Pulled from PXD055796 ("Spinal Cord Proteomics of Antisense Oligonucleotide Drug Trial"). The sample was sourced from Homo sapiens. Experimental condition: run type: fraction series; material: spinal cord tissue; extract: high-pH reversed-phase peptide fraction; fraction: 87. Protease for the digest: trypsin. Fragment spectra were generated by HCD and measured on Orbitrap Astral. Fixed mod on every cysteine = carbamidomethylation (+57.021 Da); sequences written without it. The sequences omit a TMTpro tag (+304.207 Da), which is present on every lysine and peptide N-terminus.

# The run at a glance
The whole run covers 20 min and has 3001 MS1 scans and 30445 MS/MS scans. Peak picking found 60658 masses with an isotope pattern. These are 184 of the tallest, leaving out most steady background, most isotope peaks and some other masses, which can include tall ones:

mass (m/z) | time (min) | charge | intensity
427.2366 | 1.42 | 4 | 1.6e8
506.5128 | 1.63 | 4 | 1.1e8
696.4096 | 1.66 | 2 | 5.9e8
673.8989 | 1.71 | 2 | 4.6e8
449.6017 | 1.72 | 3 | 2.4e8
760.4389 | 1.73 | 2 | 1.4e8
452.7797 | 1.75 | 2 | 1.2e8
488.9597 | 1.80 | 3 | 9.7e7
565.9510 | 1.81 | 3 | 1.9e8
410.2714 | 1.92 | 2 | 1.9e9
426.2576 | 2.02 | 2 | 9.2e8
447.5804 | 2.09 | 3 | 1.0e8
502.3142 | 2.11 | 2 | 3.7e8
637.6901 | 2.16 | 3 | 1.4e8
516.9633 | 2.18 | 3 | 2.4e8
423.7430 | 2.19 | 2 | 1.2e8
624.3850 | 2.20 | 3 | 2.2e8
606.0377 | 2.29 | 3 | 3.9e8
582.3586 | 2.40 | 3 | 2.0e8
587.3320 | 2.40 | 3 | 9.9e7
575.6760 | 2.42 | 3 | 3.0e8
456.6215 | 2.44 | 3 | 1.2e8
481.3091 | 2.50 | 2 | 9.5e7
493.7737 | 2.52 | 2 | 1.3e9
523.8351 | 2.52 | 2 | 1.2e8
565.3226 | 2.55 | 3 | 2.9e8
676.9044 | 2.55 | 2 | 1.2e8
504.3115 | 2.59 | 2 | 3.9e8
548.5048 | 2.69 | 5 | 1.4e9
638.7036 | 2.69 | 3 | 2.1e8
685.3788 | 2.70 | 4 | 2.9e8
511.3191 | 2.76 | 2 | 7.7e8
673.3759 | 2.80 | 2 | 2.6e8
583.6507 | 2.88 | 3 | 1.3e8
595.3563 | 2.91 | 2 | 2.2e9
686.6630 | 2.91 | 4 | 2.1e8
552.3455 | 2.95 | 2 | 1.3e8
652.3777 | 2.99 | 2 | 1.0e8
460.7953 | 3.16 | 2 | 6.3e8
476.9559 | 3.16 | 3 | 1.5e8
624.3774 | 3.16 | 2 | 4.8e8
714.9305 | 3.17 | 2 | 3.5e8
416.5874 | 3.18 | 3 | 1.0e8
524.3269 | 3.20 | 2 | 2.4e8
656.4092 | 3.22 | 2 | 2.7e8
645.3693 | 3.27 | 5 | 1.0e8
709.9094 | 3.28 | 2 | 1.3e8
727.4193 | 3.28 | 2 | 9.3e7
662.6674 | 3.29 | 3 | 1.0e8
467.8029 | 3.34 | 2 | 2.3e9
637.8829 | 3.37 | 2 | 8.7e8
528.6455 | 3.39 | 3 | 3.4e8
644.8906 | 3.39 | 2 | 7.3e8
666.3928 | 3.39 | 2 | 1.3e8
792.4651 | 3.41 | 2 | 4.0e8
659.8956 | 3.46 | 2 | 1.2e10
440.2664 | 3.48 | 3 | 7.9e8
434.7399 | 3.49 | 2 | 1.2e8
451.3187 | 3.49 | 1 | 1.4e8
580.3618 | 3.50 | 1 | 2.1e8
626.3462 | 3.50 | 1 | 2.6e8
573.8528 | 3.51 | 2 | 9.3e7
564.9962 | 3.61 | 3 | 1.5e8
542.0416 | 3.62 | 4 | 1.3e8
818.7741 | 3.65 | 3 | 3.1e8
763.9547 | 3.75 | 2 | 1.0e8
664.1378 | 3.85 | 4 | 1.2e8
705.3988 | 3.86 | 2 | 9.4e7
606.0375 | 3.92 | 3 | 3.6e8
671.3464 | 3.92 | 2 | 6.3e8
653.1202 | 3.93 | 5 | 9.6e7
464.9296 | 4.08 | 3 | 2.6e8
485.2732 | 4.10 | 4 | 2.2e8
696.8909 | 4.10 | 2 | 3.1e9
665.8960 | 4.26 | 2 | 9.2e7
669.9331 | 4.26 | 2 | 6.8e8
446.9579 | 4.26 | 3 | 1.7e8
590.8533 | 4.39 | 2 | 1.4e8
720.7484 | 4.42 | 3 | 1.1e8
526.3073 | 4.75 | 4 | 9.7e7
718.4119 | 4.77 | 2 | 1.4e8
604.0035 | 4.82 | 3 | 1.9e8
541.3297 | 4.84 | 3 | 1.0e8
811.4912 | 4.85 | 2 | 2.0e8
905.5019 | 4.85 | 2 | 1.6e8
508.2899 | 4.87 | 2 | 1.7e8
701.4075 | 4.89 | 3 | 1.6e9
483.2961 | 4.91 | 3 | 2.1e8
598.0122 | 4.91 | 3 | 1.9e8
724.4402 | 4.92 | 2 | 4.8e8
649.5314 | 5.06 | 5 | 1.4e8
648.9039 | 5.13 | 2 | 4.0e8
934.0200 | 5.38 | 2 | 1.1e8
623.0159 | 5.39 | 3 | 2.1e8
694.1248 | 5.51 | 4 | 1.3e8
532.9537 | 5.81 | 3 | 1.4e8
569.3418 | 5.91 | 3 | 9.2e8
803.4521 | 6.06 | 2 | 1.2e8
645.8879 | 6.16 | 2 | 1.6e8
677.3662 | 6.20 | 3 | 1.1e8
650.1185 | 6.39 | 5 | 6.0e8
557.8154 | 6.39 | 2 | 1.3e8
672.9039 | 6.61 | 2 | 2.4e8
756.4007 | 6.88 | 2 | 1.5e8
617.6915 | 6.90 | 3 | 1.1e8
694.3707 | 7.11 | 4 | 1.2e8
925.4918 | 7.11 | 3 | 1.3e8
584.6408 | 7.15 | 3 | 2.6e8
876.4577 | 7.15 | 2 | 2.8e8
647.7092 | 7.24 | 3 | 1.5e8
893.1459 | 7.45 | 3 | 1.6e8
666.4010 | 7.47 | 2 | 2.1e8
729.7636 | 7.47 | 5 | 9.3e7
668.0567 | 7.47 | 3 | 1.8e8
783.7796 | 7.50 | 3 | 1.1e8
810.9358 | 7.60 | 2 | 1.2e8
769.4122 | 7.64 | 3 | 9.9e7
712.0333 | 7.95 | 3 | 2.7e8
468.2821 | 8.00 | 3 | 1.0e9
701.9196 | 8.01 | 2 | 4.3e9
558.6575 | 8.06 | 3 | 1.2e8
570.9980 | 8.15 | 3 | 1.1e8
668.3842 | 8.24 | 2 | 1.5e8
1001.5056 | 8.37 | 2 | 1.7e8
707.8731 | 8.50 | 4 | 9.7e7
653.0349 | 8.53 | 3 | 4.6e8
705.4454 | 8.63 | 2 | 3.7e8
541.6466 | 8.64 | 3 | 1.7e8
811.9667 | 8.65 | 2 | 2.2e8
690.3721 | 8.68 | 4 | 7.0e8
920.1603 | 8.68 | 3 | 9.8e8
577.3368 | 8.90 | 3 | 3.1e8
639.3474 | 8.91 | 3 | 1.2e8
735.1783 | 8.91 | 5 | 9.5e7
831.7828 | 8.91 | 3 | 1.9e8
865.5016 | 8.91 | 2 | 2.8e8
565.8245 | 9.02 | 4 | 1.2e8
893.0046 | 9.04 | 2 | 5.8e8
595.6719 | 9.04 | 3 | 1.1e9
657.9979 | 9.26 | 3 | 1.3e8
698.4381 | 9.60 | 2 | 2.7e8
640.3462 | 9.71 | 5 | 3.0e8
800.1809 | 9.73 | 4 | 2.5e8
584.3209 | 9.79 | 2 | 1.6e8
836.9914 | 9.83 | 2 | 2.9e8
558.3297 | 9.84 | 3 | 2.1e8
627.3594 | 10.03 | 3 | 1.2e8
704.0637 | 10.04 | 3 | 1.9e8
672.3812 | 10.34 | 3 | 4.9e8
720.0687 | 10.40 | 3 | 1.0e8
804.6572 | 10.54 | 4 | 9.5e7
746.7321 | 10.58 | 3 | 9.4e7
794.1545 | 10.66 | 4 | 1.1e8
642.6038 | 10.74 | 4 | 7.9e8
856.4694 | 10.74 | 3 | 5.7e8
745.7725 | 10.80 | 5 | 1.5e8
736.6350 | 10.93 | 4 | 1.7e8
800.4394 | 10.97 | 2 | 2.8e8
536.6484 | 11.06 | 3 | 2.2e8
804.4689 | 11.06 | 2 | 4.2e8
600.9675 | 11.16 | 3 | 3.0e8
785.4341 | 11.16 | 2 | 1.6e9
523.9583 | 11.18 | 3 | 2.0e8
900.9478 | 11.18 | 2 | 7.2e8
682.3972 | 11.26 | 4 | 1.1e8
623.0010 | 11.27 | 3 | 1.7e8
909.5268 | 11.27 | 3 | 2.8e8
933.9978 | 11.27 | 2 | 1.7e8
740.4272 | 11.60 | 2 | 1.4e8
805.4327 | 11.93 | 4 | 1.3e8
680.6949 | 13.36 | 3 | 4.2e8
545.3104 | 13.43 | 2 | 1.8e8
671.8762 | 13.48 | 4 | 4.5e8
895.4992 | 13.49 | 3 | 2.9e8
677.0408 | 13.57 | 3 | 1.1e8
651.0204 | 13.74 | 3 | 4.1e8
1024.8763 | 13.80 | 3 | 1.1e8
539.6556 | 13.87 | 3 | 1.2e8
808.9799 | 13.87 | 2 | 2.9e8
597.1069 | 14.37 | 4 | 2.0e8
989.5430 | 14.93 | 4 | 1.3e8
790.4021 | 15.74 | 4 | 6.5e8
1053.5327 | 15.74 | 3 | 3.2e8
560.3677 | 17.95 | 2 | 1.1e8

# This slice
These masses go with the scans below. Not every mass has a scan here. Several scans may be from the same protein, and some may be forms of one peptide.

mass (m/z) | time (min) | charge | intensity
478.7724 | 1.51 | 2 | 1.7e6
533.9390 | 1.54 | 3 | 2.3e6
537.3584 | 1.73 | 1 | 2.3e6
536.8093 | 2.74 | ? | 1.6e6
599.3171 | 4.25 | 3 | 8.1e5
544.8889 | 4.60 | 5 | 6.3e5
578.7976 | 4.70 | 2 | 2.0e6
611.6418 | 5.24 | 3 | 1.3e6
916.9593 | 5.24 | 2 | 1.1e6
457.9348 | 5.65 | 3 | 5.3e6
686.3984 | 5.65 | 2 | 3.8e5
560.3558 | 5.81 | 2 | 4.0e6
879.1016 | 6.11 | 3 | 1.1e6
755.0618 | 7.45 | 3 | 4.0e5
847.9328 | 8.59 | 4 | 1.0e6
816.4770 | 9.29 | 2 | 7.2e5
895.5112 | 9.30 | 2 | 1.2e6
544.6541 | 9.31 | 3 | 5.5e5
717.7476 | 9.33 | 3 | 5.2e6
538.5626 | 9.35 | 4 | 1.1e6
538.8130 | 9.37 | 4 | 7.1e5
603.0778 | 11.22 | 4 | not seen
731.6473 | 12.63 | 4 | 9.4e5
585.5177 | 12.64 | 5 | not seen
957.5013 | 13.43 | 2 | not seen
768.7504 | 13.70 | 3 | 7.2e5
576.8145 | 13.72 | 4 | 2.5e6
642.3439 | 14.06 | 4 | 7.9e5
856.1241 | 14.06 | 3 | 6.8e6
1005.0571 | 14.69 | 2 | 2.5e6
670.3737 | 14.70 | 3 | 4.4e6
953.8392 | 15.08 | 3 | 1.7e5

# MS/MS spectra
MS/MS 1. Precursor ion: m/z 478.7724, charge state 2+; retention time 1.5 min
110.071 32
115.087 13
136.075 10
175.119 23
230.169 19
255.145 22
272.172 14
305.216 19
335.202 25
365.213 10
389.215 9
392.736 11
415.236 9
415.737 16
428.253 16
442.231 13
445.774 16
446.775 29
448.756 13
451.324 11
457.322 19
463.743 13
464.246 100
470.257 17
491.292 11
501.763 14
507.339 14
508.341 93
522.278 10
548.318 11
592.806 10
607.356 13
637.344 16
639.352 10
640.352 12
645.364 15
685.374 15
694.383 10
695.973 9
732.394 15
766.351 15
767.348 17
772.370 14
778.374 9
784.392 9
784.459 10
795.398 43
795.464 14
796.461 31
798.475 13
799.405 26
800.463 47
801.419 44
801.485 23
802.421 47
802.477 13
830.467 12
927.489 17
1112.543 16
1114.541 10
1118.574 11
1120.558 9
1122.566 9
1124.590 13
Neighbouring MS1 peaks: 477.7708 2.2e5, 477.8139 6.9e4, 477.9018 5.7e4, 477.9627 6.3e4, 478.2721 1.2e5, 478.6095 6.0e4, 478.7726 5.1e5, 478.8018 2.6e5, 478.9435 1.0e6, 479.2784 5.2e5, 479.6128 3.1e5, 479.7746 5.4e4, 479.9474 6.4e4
Leading candidate: unknown

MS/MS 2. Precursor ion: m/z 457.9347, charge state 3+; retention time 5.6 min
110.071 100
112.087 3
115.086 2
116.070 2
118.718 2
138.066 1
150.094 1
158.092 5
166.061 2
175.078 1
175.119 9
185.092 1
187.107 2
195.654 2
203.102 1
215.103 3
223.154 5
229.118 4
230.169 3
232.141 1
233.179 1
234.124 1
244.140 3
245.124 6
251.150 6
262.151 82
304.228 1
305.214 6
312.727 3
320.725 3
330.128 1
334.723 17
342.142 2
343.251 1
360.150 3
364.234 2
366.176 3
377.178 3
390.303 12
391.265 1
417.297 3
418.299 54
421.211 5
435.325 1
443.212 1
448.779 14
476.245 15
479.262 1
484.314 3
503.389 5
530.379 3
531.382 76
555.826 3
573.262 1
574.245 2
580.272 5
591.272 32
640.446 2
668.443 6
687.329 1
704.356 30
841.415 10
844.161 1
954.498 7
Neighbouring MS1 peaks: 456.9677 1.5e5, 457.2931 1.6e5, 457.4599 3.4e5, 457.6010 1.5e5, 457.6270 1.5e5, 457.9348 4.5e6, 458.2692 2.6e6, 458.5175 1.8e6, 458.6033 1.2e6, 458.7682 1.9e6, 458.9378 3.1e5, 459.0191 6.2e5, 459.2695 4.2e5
Leading candidate: ILHLDVDSR, 99%
Ions assigned:
m/z 175.119: y1
m/z 262.151: y2
m/z 377.178: y3
m/z 476.245: y4
m/z 591.272: y5
m/z 704.356: y6
m/z 841.415: y7
m/z 421.211: y7++
m/z 954.498: y8
m/z 418.299: b1
m/z 531.382: b2
m/z 668.443: b3
m/z 334.723: b3++
m/z 391.265: b4++
m/z 448.779: b5++
m/z 555.826: b7++
m/z 158.092: y1-NH3
m/z 244.140: y2-H2O
m/z 245.124: y2-NH3
m/z 360.150: y3-NH3
m/z 573.262: y5-H2O
m/z 574.245: y5-NH3
m/z 687.329: y6-NH3
m/z 390.303: a1
m/z 503.389: a2
m/z 640.446: a3
m/z 187.107: int. DV-CO
m/z 215.103: int. DV
m/z 223.154: int. LH-CO
m/z 229.118: int. LD
m/z 251.150: int. LH
m/z 330.128: int. DVD
m/z 364.234: int. LHL
m/z 366.176: int. HLD
m/z 443.212: int. LDVD
m/z 479.262: int. LHLD
m/z 110.071: immonium H
m/z 112.087: immonium R-NH3
m/z 305.214: tag ion

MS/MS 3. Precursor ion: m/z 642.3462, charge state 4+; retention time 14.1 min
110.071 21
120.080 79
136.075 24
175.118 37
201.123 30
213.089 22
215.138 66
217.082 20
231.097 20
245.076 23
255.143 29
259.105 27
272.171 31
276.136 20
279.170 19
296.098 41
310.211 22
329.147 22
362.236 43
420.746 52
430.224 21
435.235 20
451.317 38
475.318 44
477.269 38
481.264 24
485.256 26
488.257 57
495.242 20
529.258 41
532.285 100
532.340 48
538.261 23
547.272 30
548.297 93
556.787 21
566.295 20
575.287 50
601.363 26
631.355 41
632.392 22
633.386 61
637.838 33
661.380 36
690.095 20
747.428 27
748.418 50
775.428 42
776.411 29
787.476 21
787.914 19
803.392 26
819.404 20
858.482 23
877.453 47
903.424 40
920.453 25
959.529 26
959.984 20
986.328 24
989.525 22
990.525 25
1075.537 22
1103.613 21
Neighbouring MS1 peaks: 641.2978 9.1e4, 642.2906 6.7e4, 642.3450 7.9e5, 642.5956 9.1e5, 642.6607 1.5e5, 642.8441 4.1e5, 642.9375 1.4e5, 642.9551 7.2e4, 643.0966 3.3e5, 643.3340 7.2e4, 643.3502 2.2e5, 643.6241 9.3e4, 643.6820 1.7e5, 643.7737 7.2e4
Leading candidate: GLGTDEESILTLLTSR(+0.98)SNAQR, 90%
Ions assigned:
m/z 175.118: y1
m/z 488.257: y4
m/z 575.287: y5
m/z 819.404: y7
m/z 920.453: y8
m/z 362.236: b1
m/z 475.318: b2
m/z 532.340: b3
m/z 633.386: b4
m/z 748.418: b5
m/z 877.453: b6
m/z 903.424: y8-NH3
m/z 637.838: parent-H2O++++

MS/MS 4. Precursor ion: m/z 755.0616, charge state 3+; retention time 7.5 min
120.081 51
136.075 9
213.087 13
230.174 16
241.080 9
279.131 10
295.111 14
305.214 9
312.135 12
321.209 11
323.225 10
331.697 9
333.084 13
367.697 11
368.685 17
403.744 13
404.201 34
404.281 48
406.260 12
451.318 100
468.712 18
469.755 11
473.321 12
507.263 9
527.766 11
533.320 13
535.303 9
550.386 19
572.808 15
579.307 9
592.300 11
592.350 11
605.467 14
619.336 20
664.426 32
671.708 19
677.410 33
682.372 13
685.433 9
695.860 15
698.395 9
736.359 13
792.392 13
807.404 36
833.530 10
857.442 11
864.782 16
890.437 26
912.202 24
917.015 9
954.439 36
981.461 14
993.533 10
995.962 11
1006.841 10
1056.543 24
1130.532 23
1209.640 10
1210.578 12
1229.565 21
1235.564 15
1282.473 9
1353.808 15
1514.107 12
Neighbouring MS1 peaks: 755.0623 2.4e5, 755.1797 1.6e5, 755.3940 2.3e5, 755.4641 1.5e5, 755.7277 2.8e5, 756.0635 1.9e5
Leading candidate: VCGDAM(+15.99)FQLQENVK, 99%
Ions assigned:
m/z 451.318: y1
m/z 550.386: y2
m/z 664.426: y3
m/z 404.281: b1
m/z 736.359: b4
m/z 807.404: b5
m/z 954.439: b6
m/z 1229.565: b8
m/z 890.437: b6-CH4SO
m/z 333.084: int. CGD
m/z 120.081: immonium F
m/z 305.214: tag ion

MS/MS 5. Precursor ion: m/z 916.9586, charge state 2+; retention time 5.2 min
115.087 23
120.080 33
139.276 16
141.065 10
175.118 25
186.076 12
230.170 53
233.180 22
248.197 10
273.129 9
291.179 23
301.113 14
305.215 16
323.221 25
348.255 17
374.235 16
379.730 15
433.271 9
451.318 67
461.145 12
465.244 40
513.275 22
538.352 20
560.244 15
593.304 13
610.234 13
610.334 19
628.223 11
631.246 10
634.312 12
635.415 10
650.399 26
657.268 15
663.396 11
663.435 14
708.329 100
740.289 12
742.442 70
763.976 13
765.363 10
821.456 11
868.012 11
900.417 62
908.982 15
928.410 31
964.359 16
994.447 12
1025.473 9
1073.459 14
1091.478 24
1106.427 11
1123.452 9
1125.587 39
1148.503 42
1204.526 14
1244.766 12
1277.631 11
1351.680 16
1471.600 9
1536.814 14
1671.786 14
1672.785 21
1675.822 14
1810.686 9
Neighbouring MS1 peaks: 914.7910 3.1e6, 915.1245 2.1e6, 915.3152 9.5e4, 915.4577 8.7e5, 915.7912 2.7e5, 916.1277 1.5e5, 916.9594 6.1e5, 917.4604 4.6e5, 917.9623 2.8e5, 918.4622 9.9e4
Leading candidate: CQDGYYGFSK, 99%
Ions assigned:
m/z 451.318: y1
m/z 538.352: y2
m/z 742.442: y4
m/z 1125.587: y7
m/z 465.244: b1
m/z 593.304: b2
m/z 708.329: b3
m/z 928.410: b5
m/z 1091.478: b6
m/z 1148.503: b7
m/z 1073.459: b6-H2O
m/z 900.417: a5
m/z 301.113: int. QDG
m/z 120.080: immonium F
m/z 305.215: tag ion

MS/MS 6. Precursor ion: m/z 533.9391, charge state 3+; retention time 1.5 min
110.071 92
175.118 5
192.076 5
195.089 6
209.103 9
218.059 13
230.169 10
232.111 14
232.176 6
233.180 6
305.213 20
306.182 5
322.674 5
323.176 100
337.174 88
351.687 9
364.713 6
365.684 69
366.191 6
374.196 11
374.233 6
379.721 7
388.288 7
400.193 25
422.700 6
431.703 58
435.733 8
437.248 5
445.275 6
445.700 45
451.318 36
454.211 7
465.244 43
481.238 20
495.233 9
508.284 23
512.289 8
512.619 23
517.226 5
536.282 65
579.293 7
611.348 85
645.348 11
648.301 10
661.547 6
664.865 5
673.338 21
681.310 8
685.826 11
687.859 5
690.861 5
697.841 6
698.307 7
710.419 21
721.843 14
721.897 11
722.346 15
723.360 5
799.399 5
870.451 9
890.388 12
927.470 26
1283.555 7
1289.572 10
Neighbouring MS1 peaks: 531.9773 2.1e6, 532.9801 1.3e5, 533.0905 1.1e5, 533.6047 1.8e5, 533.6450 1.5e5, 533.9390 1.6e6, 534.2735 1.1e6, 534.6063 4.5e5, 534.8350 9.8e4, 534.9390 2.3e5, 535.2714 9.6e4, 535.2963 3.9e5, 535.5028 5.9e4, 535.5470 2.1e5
Leading candidate: CAHGCVCK, 99%
Ions assigned:
m/z 451.318: y1
m/z 611.348: y2
m/z 306.182: y2++
m/z 710.419: y3
m/z 870.451: y4
m/z 435.733: y4++
m/z 927.470: y5
m/z 465.244: b1
m/z 536.282: b2
m/z 673.338: b3
m/z 337.174: b3++
m/z 365.684: b4++
m/z 890.388: b5
m/z 445.700: b5++
m/z 495.233: b6++
m/z 437.248: a1
m/z 508.284: a2
m/z 645.348: a3
m/z 195.089: int. HG
m/z 209.103: int. AH
m/z 218.059: int. GC
m/z 110.071: immonium H
m/z 305.213: tag ion

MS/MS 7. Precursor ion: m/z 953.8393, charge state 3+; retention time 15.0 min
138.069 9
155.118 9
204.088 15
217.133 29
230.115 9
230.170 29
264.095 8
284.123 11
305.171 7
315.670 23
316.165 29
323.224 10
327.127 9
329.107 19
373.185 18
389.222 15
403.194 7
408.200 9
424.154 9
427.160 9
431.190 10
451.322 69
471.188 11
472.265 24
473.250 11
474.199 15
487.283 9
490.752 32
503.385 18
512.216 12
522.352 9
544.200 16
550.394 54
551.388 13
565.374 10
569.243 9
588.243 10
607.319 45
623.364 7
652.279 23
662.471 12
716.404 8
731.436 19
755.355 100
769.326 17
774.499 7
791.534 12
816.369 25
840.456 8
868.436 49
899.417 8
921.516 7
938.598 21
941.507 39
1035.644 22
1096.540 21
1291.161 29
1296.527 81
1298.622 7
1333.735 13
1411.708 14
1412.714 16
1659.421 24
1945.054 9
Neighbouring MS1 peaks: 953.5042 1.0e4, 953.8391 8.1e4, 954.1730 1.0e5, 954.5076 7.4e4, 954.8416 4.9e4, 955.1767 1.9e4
Leading candidate: DYGDLPFADIPNDSPFQIVK, 90%
Ions assigned:
m/z 451.322: y1
m/z 550.394: y2
m/z 791.534: y4
m/z 938.598: y5
m/z 1035.644: y6
m/z 755.355: b4
m/z 868.436: b5
m/z 1298.622: b9
m/z 1411.708: b10
m/z 774.499: y4-NH3
m/z 1333.735: y9-H2O
m/z 716.404: y10-NH3++
m/z 316.165: int. PFA
m/z 373.185: int. PFQ
m/z 389.222: int. FQI
m/z 431.190: int. PFAD
m/z 1412.714: b10 M+1

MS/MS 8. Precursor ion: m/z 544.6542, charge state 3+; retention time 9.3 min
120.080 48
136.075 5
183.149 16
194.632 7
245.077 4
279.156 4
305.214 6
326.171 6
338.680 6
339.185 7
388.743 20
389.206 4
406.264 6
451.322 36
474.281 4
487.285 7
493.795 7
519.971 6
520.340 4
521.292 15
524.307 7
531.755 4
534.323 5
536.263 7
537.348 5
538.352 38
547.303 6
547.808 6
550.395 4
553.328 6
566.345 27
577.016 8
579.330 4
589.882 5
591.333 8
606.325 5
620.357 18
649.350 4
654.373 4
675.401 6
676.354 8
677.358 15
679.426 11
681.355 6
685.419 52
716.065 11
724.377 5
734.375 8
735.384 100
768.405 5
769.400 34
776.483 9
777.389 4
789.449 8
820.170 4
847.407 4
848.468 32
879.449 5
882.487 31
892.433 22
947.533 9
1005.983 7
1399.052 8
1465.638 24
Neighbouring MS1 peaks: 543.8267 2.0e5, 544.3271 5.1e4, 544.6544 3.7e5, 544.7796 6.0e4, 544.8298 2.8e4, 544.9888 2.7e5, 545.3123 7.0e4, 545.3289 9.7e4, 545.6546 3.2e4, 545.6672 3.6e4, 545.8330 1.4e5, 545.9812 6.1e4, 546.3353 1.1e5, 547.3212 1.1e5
Leading candidate: TDVDIVFSK, 99%
Ions assigned:
m/z 451.322: y1
m/z 538.352: y2
m/z 685.419: y3
m/z 406.264: b1
m/z 521.292: b2
m/z 620.357: b3
m/z 735.384: b4
m/z 848.468: b5
m/z 947.533: b6
m/z 520.340: y2-H2O
m/z 120.080: immonium F
m/z 305.214: tag ion

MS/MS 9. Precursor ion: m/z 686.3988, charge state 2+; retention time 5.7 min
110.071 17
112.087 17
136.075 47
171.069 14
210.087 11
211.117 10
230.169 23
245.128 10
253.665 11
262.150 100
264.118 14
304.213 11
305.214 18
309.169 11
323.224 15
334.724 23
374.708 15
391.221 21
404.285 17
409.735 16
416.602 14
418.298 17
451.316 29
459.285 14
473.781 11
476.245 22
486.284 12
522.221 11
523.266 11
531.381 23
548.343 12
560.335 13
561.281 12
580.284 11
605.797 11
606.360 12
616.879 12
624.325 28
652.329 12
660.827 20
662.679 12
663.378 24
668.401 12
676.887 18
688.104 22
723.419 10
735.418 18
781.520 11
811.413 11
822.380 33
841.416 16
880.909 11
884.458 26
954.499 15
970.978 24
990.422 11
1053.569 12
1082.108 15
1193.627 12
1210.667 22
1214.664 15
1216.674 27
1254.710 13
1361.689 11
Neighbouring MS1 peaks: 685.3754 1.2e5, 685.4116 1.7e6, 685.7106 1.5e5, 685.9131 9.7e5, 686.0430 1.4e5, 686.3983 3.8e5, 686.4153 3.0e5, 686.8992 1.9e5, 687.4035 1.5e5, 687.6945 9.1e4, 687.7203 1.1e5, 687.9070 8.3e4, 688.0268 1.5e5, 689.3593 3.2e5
Same neutral mass as scan 2, in a different charge state and at about the same time. Recurring here: scan 2's b1, b2, y2, y4, y7 and y8.
Leading candidate: ILHLDVDSR, 99%
Ions assigned:
m/z 262.150: y2
m/z 476.245: y4
m/z 841.416: y7
m/z 954.499: y8
m/z 418.298: b1
m/z 531.381: b2
m/z 781.520: b4
m/z 110.071: immonium H
m/z 112.087: immonium R-NH3
m/z 305.214: tag ion

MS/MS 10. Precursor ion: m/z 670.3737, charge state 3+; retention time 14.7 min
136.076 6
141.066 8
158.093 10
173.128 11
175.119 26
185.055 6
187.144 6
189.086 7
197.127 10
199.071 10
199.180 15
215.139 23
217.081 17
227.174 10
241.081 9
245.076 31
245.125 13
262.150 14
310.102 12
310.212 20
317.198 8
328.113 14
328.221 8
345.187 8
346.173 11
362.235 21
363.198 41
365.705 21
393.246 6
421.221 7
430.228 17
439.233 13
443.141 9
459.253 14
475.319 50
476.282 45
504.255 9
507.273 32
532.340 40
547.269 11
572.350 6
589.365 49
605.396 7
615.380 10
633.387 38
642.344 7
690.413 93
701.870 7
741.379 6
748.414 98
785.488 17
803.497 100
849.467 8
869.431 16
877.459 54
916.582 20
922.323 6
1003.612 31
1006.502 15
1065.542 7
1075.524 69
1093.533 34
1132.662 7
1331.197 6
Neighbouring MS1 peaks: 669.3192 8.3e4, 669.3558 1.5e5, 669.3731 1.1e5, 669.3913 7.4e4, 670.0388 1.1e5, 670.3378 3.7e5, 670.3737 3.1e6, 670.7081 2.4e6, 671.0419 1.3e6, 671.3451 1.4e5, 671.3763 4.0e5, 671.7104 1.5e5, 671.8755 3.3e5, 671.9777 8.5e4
Relative to scan 3, the neutral mass is about 557.26 Da lighter. The peaks in common include that scan's b1, b2, b3, b4, b5, b6 and y1. Moved by the same mass: that scan's y7 to 262.150 (y2 here), y8 to 363.198 (y3 here).
Leading candidate: GLGTDEESILTLLTSR, 99%
Ions assigned:
m/z 175.119: y1
m/z 262.150: y2
m/z 363.198: y3
m/z 476.282: y4
m/z 589.365: y5
m/z 690.413: y6
m/z 803.497: y7
m/z 916.582: y8
m/z 1003.612: y9
m/z 1132.662: y10
m/z 362.235: b1
m/z 475.319: b2
m/z 532.340: b3
m/z 633.387: b4
m/z 748.414: b5
m/z 877.459: b6
m/z 1006.502: b7
m/z 1093.533: b8
m/z 158.093: y1-NH3
m/z 245.125: y2-NH3
m/z 345.187: y3-H2O
m/z 346.173: y3-NH3
m/z 459.253: y4-NH3
m/z 785.488: y7-H2O
m/z 393.246: y7-H2O++
m/z 615.380: b4-H2O
m/z 1075.524: b8-H2O
m/z 605.396: a4
m/z 849.467: a6
m/z 1065.542: a8
m/z 187.144: int. LT-CO
m/z 189.086: int. TS
m/z 197.127: int. LT-H2O
m/z 199.071: int. TD-H2O
m/z 199.180: int. IL-CO
m/z 215.139: int. LT
m/z 217.081: int. TD
m/z 227.174: int. IL
m/z 245.076: int. DE
m/z 310.212: int. ILT-H2O
m/z 328.221: int. ILT

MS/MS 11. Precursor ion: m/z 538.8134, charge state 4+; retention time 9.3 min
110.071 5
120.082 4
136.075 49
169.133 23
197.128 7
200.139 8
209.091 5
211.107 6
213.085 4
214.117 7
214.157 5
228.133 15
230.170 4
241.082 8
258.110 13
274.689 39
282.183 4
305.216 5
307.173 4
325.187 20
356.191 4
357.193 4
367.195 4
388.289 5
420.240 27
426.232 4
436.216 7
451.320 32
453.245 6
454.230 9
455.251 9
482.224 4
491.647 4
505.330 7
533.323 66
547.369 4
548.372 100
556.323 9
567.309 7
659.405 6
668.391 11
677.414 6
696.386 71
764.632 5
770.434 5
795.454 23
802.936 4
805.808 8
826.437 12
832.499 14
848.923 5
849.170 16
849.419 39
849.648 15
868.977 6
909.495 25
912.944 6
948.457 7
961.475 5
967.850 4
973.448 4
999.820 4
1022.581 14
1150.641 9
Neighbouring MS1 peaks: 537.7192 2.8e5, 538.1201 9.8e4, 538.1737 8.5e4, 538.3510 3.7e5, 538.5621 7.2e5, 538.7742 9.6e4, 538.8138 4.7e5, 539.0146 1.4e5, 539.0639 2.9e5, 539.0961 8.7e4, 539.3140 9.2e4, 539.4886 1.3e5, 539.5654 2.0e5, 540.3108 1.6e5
Leading candidate: DLYVNIQPVQEPK via the M+1 peak, 99%
Ions assigned:
m/z 451.320: y1
m/z 548.372: y2
m/z 274.689: y2++
m/z 677.414: y3
m/z 420.240: b1
m/z 533.323: b2
m/z 696.386: b3
m/z 795.454: b4
m/z 909.495: b5
m/z 1022.581: b6
m/z 1150.641: b7
m/z 659.405: y3-H2O
m/z 556.323: y7-H2O++
m/z 505.330: a2
m/z 668.391: a3
m/z 169.133: int. PV-CO
m/z 197.128: int. PV
m/z 200.139: int. NI-CO
m/z 214.117: int. VN
m/z 228.133: int. NI
m/z 258.110: int. QE
m/z 325.187: int. QPV
m/z 356.191: int. NIQ
m/z 453.245: int. NIQP
m/z 454.230: int. PVQE
m/z 136.075: immonium Y
m/z 305.216: tag ion

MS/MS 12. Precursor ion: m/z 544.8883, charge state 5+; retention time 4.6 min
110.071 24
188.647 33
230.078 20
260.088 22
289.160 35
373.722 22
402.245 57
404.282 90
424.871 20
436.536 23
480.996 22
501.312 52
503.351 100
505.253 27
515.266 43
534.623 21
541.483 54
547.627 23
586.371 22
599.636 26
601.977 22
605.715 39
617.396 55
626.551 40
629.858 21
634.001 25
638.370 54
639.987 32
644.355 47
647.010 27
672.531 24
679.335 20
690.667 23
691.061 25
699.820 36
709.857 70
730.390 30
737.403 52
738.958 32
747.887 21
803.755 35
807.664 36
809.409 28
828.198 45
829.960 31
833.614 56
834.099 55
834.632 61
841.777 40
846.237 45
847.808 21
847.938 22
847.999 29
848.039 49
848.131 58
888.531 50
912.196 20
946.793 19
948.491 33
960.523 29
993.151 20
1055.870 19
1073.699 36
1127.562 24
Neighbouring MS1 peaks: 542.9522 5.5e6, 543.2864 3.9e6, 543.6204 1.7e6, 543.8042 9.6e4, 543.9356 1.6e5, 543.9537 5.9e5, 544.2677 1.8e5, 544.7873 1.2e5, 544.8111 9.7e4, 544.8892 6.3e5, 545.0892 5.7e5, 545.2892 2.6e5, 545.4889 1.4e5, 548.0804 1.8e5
Leading candidate: VVNEGSDGGQSVYHVHLHVLGGR, 99%
Ions assigned:
m/z 289.160: y3
m/z 402.245: y4
m/z 501.312: y5
m/z 638.370: y6
m/z 644.355: y11++
m/z 737.403: y13++
m/z 534.623: y14+++
m/z 639.987: y18+++
m/z 404.282: b1
m/z 503.351: b2
m/z 617.396: b3
m/z 541.483: parent-NH3^5
m/z 230.078: int. DGG
m/z 260.088: int. GSD
m/z 110.071: immonium H

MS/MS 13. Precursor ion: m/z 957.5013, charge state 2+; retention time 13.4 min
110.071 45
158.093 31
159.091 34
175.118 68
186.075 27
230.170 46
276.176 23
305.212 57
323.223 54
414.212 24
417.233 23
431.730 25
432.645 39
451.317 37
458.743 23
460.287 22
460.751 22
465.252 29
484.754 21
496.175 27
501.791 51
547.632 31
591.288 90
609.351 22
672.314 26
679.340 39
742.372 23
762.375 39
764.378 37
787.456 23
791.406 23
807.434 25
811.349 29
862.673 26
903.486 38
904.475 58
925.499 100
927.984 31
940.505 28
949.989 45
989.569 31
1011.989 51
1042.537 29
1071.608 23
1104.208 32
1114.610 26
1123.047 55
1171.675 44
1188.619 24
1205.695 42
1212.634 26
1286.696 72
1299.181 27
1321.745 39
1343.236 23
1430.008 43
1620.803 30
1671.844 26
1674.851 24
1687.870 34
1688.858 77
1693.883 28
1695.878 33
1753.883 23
Leading candidate: CVDM(+15.99)VVSELTATIR, 65%
Ions assigned:
m/z 175.118: y1
m/z 460.287: y4
m/z 989.569: y9
m/z 465.252: b1
m/z 679.340: b3
m/z 158.093: y1-NH3
m/z 1071.608: y10-NH3
m/z 1171.675: y11-CH4SO
m/z 1286.696: y12-CH4SO
m/z 762.375: b4-CH4SO
m/z 925.499: parent-CH4SO++
m/z 305.212: tag ion

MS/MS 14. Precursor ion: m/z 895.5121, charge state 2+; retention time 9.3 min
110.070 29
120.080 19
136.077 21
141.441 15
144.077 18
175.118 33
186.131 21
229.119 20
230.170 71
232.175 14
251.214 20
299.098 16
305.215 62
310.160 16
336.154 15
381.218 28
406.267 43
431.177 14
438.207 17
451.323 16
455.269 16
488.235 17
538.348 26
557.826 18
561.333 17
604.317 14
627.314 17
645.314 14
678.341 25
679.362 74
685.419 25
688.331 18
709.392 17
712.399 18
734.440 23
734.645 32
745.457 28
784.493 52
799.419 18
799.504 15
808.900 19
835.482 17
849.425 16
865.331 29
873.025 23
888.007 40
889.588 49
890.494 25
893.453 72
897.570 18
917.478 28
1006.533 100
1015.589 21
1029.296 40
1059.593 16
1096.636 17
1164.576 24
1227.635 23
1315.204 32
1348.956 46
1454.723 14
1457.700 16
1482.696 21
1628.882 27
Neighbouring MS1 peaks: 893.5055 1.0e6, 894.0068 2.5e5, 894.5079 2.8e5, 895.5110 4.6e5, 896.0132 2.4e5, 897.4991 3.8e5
Against scan 8, this peptide measures about 158.07 Da heavier. The two peak together, so the shorter may have broken off the longer in the ion source. Shared peaks include scan 8's b1, y1, y2 and y3. Shifted by that mass: scan 8's b2 to 679.362 (b4 here), b4 to 893.453 (b6 here), b5 to 1006.533 (b7 here).
Leading candidate: TGTDVDIVFSK, 99%
Ions assigned:
m/z 451.323: y1
m/z 538.348: y2
m/z 685.419: y3
m/z 784.493: y4
m/z 897.570: y5
m/z 406.267: b1
m/z 679.362: b4
m/z 893.453: b6
m/z 1006.533: b7
m/z 431.177: int. TDVD
m/z 120.080: immonium F
m/z 305.215: tag ion

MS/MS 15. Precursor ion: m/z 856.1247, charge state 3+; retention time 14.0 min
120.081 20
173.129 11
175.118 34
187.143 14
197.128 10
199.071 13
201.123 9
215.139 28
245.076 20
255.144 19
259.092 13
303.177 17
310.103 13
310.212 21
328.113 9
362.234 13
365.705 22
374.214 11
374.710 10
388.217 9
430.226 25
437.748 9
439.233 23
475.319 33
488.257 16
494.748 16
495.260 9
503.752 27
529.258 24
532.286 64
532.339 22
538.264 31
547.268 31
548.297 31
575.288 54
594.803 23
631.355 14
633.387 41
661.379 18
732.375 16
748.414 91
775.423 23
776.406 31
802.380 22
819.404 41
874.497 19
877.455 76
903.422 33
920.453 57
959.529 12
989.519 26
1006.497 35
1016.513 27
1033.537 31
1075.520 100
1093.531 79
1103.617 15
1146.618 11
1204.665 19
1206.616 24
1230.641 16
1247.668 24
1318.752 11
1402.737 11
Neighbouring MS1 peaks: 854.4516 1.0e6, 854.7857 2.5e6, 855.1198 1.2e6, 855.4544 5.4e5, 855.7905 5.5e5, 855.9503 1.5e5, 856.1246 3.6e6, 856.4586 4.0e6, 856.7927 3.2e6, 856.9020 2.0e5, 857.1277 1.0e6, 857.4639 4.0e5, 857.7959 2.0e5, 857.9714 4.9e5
The same neutral mass as scan 3, at another charge and at about the same time. Shared peaks include scan 3's b4, b5, b6, y1, y4, y5, y7 and y8.
Leading candidate: GLGTDEESILTLLTSR(+0.98)SNAQR, 90%
Ions assigned:
m/z 175.118: y1
m/z 303.177: y2
m/z 374.214: y3
m/z 488.257: y4
m/z 575.288: y5
m/z 732.375: y6
m/z 819.404: y7
m/z 920.453: y8
m/z 1033.537: y9
m/z 1146.618: y10
m/z 1247.668: y11
m/z 362.234: b1
m/z 475.319: b2
m/z 532.339: b3
m/z 633.387: b4
m/z 748.414: b5
m/z 877.455: b6
m/z 1006.497: b7
m/z 1093.531: b8
m/z 1206.616: b9
m/z 802.380: y7-NH3
m/z 903.422: y8-NH3
m/z 1016.513: y9-NH3
m/z 1230.641: y11-NH3
m/z 1075.520: b8-H2O
m/z 1402.737: b11-H2O
m/z 173.129: int. SI-CO
m/z 187.143: int. LT-CO
m/z 197.128: int. LT-H2O
m/z 201.123: int. SI
m/z 215.139: int. LT
m/z 245.076: int. DE
m/z 259.092: int. EE

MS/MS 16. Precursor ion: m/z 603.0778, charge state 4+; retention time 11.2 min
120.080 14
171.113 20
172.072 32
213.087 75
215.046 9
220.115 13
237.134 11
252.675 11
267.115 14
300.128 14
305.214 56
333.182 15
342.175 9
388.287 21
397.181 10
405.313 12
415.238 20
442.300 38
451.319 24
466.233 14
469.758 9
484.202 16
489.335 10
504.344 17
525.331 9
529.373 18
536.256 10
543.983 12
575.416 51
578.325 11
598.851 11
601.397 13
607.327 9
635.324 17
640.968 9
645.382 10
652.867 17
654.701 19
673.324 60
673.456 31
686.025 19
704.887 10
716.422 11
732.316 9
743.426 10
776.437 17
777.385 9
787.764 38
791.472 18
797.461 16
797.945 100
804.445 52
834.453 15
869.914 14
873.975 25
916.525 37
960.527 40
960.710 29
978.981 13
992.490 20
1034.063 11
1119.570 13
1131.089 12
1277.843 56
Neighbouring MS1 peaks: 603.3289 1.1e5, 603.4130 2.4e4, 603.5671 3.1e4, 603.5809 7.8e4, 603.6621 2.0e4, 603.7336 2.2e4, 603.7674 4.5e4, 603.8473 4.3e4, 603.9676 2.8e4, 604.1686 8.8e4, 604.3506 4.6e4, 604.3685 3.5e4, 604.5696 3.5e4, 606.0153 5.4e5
Leading candidate: ALLAPLVAPEAGEAEPGSQER, 60%
Ions assigned:
m/z 673.324: y6
m/z 489.335: b2
m/z 673.456: b4
m/z 305.214: tag ion

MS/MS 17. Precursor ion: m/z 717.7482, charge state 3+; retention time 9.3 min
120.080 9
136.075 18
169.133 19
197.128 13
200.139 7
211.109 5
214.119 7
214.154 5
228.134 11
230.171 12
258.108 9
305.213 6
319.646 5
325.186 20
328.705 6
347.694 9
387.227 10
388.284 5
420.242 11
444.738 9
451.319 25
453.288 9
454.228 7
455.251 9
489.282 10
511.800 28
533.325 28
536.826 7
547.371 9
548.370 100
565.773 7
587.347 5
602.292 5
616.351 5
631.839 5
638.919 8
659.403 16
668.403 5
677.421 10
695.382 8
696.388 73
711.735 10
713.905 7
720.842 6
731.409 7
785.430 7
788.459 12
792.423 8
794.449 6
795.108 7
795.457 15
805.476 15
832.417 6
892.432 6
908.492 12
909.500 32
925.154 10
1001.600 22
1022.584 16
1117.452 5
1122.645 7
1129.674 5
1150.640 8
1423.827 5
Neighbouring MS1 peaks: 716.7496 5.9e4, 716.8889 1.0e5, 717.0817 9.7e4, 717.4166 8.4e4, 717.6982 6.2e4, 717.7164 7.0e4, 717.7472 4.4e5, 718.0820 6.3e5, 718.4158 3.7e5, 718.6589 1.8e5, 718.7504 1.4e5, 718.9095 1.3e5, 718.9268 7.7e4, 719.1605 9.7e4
Leading candidate: DLYVNIQPVQEPK, 99%
Ions assigned:
m/z 451.319: y1
m/z 548.370: y2
m/z 677.421: y3
m/z 805.476: y4
m/z 1001.600: y6
m/z 420.242: b1
m/z 533.325: b2
m/z 696.388: b3
m/z 795.457: b4
m/z 909.500: b5
m/z 1022.584: b6
m/z 1150.640: b7
m/z 659.403: y3-H2O
m/z 1122.645: a7
m/z 169.133: int. PV-CO
m/z 197.128: int. PV
m/z 200.139: int. NI-CO
m/z 214.119: int. VN
m/z 228.134: int. NI
m/z 258.108: int. QE
m/z 325.186: int. QPV
m/z 454.228: int. PVQE
m/z 136.075: immonium Y
m/z 305.213: tag ion

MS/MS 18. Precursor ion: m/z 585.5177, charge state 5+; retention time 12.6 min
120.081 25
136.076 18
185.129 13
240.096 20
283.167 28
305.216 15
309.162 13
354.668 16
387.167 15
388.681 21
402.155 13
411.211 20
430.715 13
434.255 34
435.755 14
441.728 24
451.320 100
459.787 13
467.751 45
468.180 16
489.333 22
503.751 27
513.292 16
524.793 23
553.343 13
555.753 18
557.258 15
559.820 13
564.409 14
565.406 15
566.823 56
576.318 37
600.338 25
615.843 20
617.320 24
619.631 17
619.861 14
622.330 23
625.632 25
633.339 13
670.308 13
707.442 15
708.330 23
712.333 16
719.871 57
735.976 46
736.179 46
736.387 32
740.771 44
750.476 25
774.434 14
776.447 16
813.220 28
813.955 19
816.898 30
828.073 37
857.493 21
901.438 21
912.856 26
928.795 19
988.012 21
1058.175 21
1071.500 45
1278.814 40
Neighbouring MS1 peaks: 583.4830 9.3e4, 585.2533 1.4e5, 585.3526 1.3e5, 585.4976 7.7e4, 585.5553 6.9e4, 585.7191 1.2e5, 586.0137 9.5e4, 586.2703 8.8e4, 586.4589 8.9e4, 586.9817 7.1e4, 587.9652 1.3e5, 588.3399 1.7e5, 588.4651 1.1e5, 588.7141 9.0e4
Leading candidate: ENCLILAVSPANSDLANSDALK, 60%
Ions assigned:
m/z 451.320: y1
m/z 564.409: y2
m/z 750.476: y4
m/z 434.255: b1
m/z 708.330: b3
m/z 559.820: y8-NH3++
m/z 305.216: tag ion

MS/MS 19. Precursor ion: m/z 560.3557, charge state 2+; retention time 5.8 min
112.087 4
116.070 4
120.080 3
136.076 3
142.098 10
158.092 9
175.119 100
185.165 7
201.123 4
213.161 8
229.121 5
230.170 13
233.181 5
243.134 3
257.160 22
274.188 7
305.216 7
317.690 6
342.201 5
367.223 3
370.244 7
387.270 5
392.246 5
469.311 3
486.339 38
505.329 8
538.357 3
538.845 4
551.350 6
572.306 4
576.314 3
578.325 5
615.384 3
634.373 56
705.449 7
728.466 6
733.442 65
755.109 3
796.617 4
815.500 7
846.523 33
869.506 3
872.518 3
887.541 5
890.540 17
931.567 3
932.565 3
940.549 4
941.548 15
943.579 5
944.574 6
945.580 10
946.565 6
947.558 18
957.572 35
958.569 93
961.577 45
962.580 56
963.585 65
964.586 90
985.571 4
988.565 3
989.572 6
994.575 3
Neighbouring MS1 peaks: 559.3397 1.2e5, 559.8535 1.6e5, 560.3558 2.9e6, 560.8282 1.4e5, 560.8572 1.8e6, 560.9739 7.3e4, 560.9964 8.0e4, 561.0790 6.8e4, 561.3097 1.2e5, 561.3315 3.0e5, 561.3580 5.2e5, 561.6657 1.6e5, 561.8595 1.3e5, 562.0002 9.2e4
Leading candidate: SLEVIVR, 99%
Ions assigned:
m/z 175.119: y1
m/z 274.188: y2
m/z 387.270: y3
m/z 486.339: y4
m/z 615.384: y5
m/z 728.466: y6
m/z 392.246: b1
m/z 505.329: b2
m/z 634.373: b3
m/z 733.442: b4
m/z 846.523: b5
m/z 158.092: y1-NH3
m/z 257.160: y2-NH3
m/z 370.244: y3-NH3
m/z 469.311: y4-NH3
m/z 705.449: a4
m/z 551.350: parent-H2O++
m/z 342.201: int. LEV
m/z 112.087: immonium R-NH3
m/z 305.216: tag ion

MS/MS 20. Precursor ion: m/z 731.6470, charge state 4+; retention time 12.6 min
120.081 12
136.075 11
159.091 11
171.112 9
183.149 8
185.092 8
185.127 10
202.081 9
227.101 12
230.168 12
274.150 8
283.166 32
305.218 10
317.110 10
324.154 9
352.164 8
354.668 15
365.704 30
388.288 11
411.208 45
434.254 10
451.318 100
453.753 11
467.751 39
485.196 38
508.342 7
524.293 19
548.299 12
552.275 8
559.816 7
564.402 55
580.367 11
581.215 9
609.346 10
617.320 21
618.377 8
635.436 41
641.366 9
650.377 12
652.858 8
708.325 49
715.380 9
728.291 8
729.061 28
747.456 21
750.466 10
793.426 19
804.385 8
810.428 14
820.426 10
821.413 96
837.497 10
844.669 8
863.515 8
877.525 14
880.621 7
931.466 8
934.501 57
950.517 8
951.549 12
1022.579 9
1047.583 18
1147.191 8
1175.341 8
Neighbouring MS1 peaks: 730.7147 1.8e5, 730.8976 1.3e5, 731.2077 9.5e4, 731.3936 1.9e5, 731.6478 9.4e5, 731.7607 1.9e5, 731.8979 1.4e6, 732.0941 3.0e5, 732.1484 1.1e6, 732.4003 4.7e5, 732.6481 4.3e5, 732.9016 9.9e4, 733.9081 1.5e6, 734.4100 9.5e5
Leading candidate: ENCLILAVSPANSDLANSDALK, 99%
Ions assigned:
m/z 451.318: y1
m/z 564.402: y2
m/z 635.436: y3
m/z 750.466: y4
m/z 837.497: y5
m/z 951.549: y6
m/z 1022.579: y7
m/z 810.428: y13++
m/z 434.254: b1
m/z 548.299: b2
m/z 708.325: b3
m/z 821.413: b4
m/z 934.501: b5
m/z 1047.583: b6
m/z 559.816: y8-NH3++
m/z 804.385: b4-NH3
m/z 171.112: int. AV
m/z 185.092: int. SP
m/z 185.127: int. LA
m/z 202.081: int. NS
m/z 317.110: int. NSD
m/z 485.196: int. PANSD

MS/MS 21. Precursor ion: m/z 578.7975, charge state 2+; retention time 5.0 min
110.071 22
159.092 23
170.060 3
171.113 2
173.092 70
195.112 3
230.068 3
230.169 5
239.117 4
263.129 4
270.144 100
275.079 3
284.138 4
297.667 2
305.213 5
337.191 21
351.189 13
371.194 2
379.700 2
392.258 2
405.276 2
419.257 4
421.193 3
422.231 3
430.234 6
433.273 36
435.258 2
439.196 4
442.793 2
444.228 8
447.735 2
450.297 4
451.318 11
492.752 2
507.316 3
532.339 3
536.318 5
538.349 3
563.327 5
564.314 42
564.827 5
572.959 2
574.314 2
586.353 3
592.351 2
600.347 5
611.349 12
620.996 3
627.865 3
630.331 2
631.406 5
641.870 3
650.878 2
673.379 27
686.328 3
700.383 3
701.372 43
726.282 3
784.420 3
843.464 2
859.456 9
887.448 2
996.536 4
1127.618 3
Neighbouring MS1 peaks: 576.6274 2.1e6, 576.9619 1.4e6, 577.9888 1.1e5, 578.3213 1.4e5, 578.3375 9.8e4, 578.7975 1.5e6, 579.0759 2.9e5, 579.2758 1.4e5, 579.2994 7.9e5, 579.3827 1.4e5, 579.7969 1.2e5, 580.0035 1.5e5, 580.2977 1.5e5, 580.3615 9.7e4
Leading candidate: QMHWPPG, 80%
Ions assigned:
m/z 173.092: y2
m/z 270.144: y3
m/z 433.273: b1
m/z 564.314: b2
m/z 701.372: b3
m/z 887.448: b4
m/z 444.228: b4++
m/z 492.752: b5++
m/z 405.276: a1
m/z 536.318: a2
m/z 673.379: a3
m/z 859.456: a4
m/z 195.112: int. PP
m/z 284.138: int. WP
m/z 110.071: immonium H
m/z 159.092: immonium W
m/z 305.213: tag ion

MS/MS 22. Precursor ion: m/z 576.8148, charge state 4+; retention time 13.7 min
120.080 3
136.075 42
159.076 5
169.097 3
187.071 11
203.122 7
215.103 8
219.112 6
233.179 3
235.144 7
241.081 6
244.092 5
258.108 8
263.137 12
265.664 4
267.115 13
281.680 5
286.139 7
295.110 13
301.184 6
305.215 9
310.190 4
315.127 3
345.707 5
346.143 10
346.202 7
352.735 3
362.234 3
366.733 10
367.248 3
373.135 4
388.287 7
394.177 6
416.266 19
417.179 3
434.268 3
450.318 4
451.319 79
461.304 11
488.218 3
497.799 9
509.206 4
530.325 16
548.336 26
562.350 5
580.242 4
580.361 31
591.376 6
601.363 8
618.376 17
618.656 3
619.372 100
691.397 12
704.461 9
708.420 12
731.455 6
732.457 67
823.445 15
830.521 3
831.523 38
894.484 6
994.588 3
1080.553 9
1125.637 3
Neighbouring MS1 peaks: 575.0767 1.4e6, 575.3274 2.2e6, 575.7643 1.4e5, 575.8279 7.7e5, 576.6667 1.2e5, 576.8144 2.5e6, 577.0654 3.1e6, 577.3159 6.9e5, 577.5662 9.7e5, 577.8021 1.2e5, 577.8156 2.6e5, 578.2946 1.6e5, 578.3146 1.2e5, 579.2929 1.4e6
Leading candidate: GVSAIVYMVDAADQEK, 99%
Ions assigned:
m/z 451.319: y1
m/z 580.361: y2
m/z 708.420: y3
m/z 823.445: y4
m/z 894.484: y5
m/z 1080.553: y7
m/z 362.234: b1
m/z 461.304: b2
m/z 548.336: b3
m/z 619.372: b4
m/z 732.457: b5
m/z 831.523: b6
m/z 994.588: b7
m/z 1125.637: b8
m/z 562.350: y2-H2O
m/z 281.680: y2-H2O++
m/z 691.397: y3-NH3
m/z 345.707: y3-H2O++
m/z 346.202: y3-NH3++
m/z 530.325: b3-H2O
m/z 601.363: b4-H2O
m/z 591.376: a4
m/z 704.461: a5
m/z 159.076: int. SA
m/z 187.071: int. DA
m/z 215.103: int. VD
m/z 235.144: int. VY-CO
m/z 244.092: int. DQ
m/z 258.108: int. QE
m/z 263.137: int. VY
m/z 267.115: int. YM-CO
m/z 286.139: int. VDA
m/z 295.110: int. YM
m/z 315.127: int. ADQ
m/z 346.143: int. MVD
m/z 373.135: int. DQE
m/z 394.177: int. VYM
m/z 417.179: int. MVDA
m/z 509.206: int. YMVD
m/z 136.075: immonium Y
m/z 305.215: tag ion

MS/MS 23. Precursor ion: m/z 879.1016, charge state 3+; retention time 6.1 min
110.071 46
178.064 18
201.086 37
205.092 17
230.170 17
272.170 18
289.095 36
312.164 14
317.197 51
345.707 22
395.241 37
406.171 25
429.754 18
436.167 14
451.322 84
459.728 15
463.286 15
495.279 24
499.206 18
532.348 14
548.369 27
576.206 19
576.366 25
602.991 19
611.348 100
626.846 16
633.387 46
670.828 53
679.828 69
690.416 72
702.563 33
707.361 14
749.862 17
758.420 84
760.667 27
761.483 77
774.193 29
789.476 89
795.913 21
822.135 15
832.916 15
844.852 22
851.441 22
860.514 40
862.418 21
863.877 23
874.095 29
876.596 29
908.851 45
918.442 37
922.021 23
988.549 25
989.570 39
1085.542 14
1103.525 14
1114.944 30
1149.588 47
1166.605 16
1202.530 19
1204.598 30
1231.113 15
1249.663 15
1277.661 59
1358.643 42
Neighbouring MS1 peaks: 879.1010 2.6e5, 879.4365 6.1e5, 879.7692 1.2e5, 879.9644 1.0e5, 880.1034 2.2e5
Leading candidate: no peptide assigned

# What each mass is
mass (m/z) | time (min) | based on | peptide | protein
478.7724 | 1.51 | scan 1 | unknown | -
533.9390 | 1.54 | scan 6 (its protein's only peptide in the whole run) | CAHGCVCK | MT1M (rests on one peptide)
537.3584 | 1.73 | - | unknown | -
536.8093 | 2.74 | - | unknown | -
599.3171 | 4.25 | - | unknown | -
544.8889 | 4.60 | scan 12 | VVNEGSDGGQSVYHVHLHVLGGR | HINT1
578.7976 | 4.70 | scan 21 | QMHWPPG (uncertain) | HINT1, if the peptide is right
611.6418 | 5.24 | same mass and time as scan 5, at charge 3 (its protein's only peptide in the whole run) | CQDGYYGFSK | MEGF9 (rests on one peptide)
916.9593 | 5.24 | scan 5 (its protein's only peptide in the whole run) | CQDGYYGFSK | MEGF9 (rests on one peptide)
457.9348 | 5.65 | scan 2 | ILHLDVDSR | ITGA7
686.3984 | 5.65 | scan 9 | ILHLDVDSR | ITGA7
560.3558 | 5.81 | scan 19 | SLEVIVR | ITGA7
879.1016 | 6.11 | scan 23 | unknown | -
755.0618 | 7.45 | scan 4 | VCGDAM(+15.99)FQLQENVK | ITGA7
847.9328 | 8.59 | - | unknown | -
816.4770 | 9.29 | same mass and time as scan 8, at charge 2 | TDVDIVFSK | TPPP3 (or a close relative)
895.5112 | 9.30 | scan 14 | TGTDVDIVFSK | TPPP3
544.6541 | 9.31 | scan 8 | TDVDIVFSK | TPPP3 (or a close relative)
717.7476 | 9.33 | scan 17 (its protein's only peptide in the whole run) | DLYVNIQPVQEPK | RTCA (rests on one peptide)
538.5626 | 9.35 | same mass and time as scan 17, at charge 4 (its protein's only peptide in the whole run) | DLYVNIQPVQEPK | RTCA (rests on one peptide)
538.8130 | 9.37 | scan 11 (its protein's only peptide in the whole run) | DLYVNIQPVQEPK via the M+1 peak | RTCA (rests on one peptide)
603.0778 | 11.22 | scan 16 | ALLAPLVAPEAGEAEPGSQER (uncertain) | KLC2, if the peptide is right
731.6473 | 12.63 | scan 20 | ENCLILAVSPANSDLANSDALK | DNM1 (or a close relative)
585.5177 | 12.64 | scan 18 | ENCLILAVSPANSDLANSDALK (uncertain) | DNM1 (or a close relative), if the peptide is right
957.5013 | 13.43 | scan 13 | CVDM(+15.99)VVSELTATIR (uncertain) | DNM1, if the peptide is right
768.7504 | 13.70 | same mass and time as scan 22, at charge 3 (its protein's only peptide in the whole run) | GVSAIVYMVDAADQEK | ARL8A (rests on one peptide)
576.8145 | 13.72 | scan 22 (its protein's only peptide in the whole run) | GVSAIVYMVDAADQEK | ARL8A (rests on one peptide)
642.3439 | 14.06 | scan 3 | GLGTDEESILTLLTSR(+0.98)SNAQR | ANXA5
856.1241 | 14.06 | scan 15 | GLGTDEESILTLLTSR(+0.98)SNAQR | ANXA5
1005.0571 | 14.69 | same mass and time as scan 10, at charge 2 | GLGTDEESILTLLTSR | ANXA5
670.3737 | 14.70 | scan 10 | GLGTDEESILTLLTSR | ANXA5
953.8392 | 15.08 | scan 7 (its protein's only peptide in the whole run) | DYGDLPFADIPNDSPFQIVK | ARG1 (rests on one peptide)

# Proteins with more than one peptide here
- Scans 2, 4, 9 and 19: 3 peptides of Integrin alpha-7 (ITGA7, Q13683). These scans cover residues 614-627, 945-953 and 1037-1043 of its 1181 residues.
- Scans 3, 10 and 15: 2 peptides of Annexin A5 (ANXA5, P08758). These scans cover residues 30-50 of its 320 residues.
- Scans 8 and 14: 2 peptides of Tubulin polymerization-promoting protein family member 3 (TPPP3, Q9BW30). These scans cover residues 51-61 of its 176 residues. 1 of the peptides could also come from a close relative.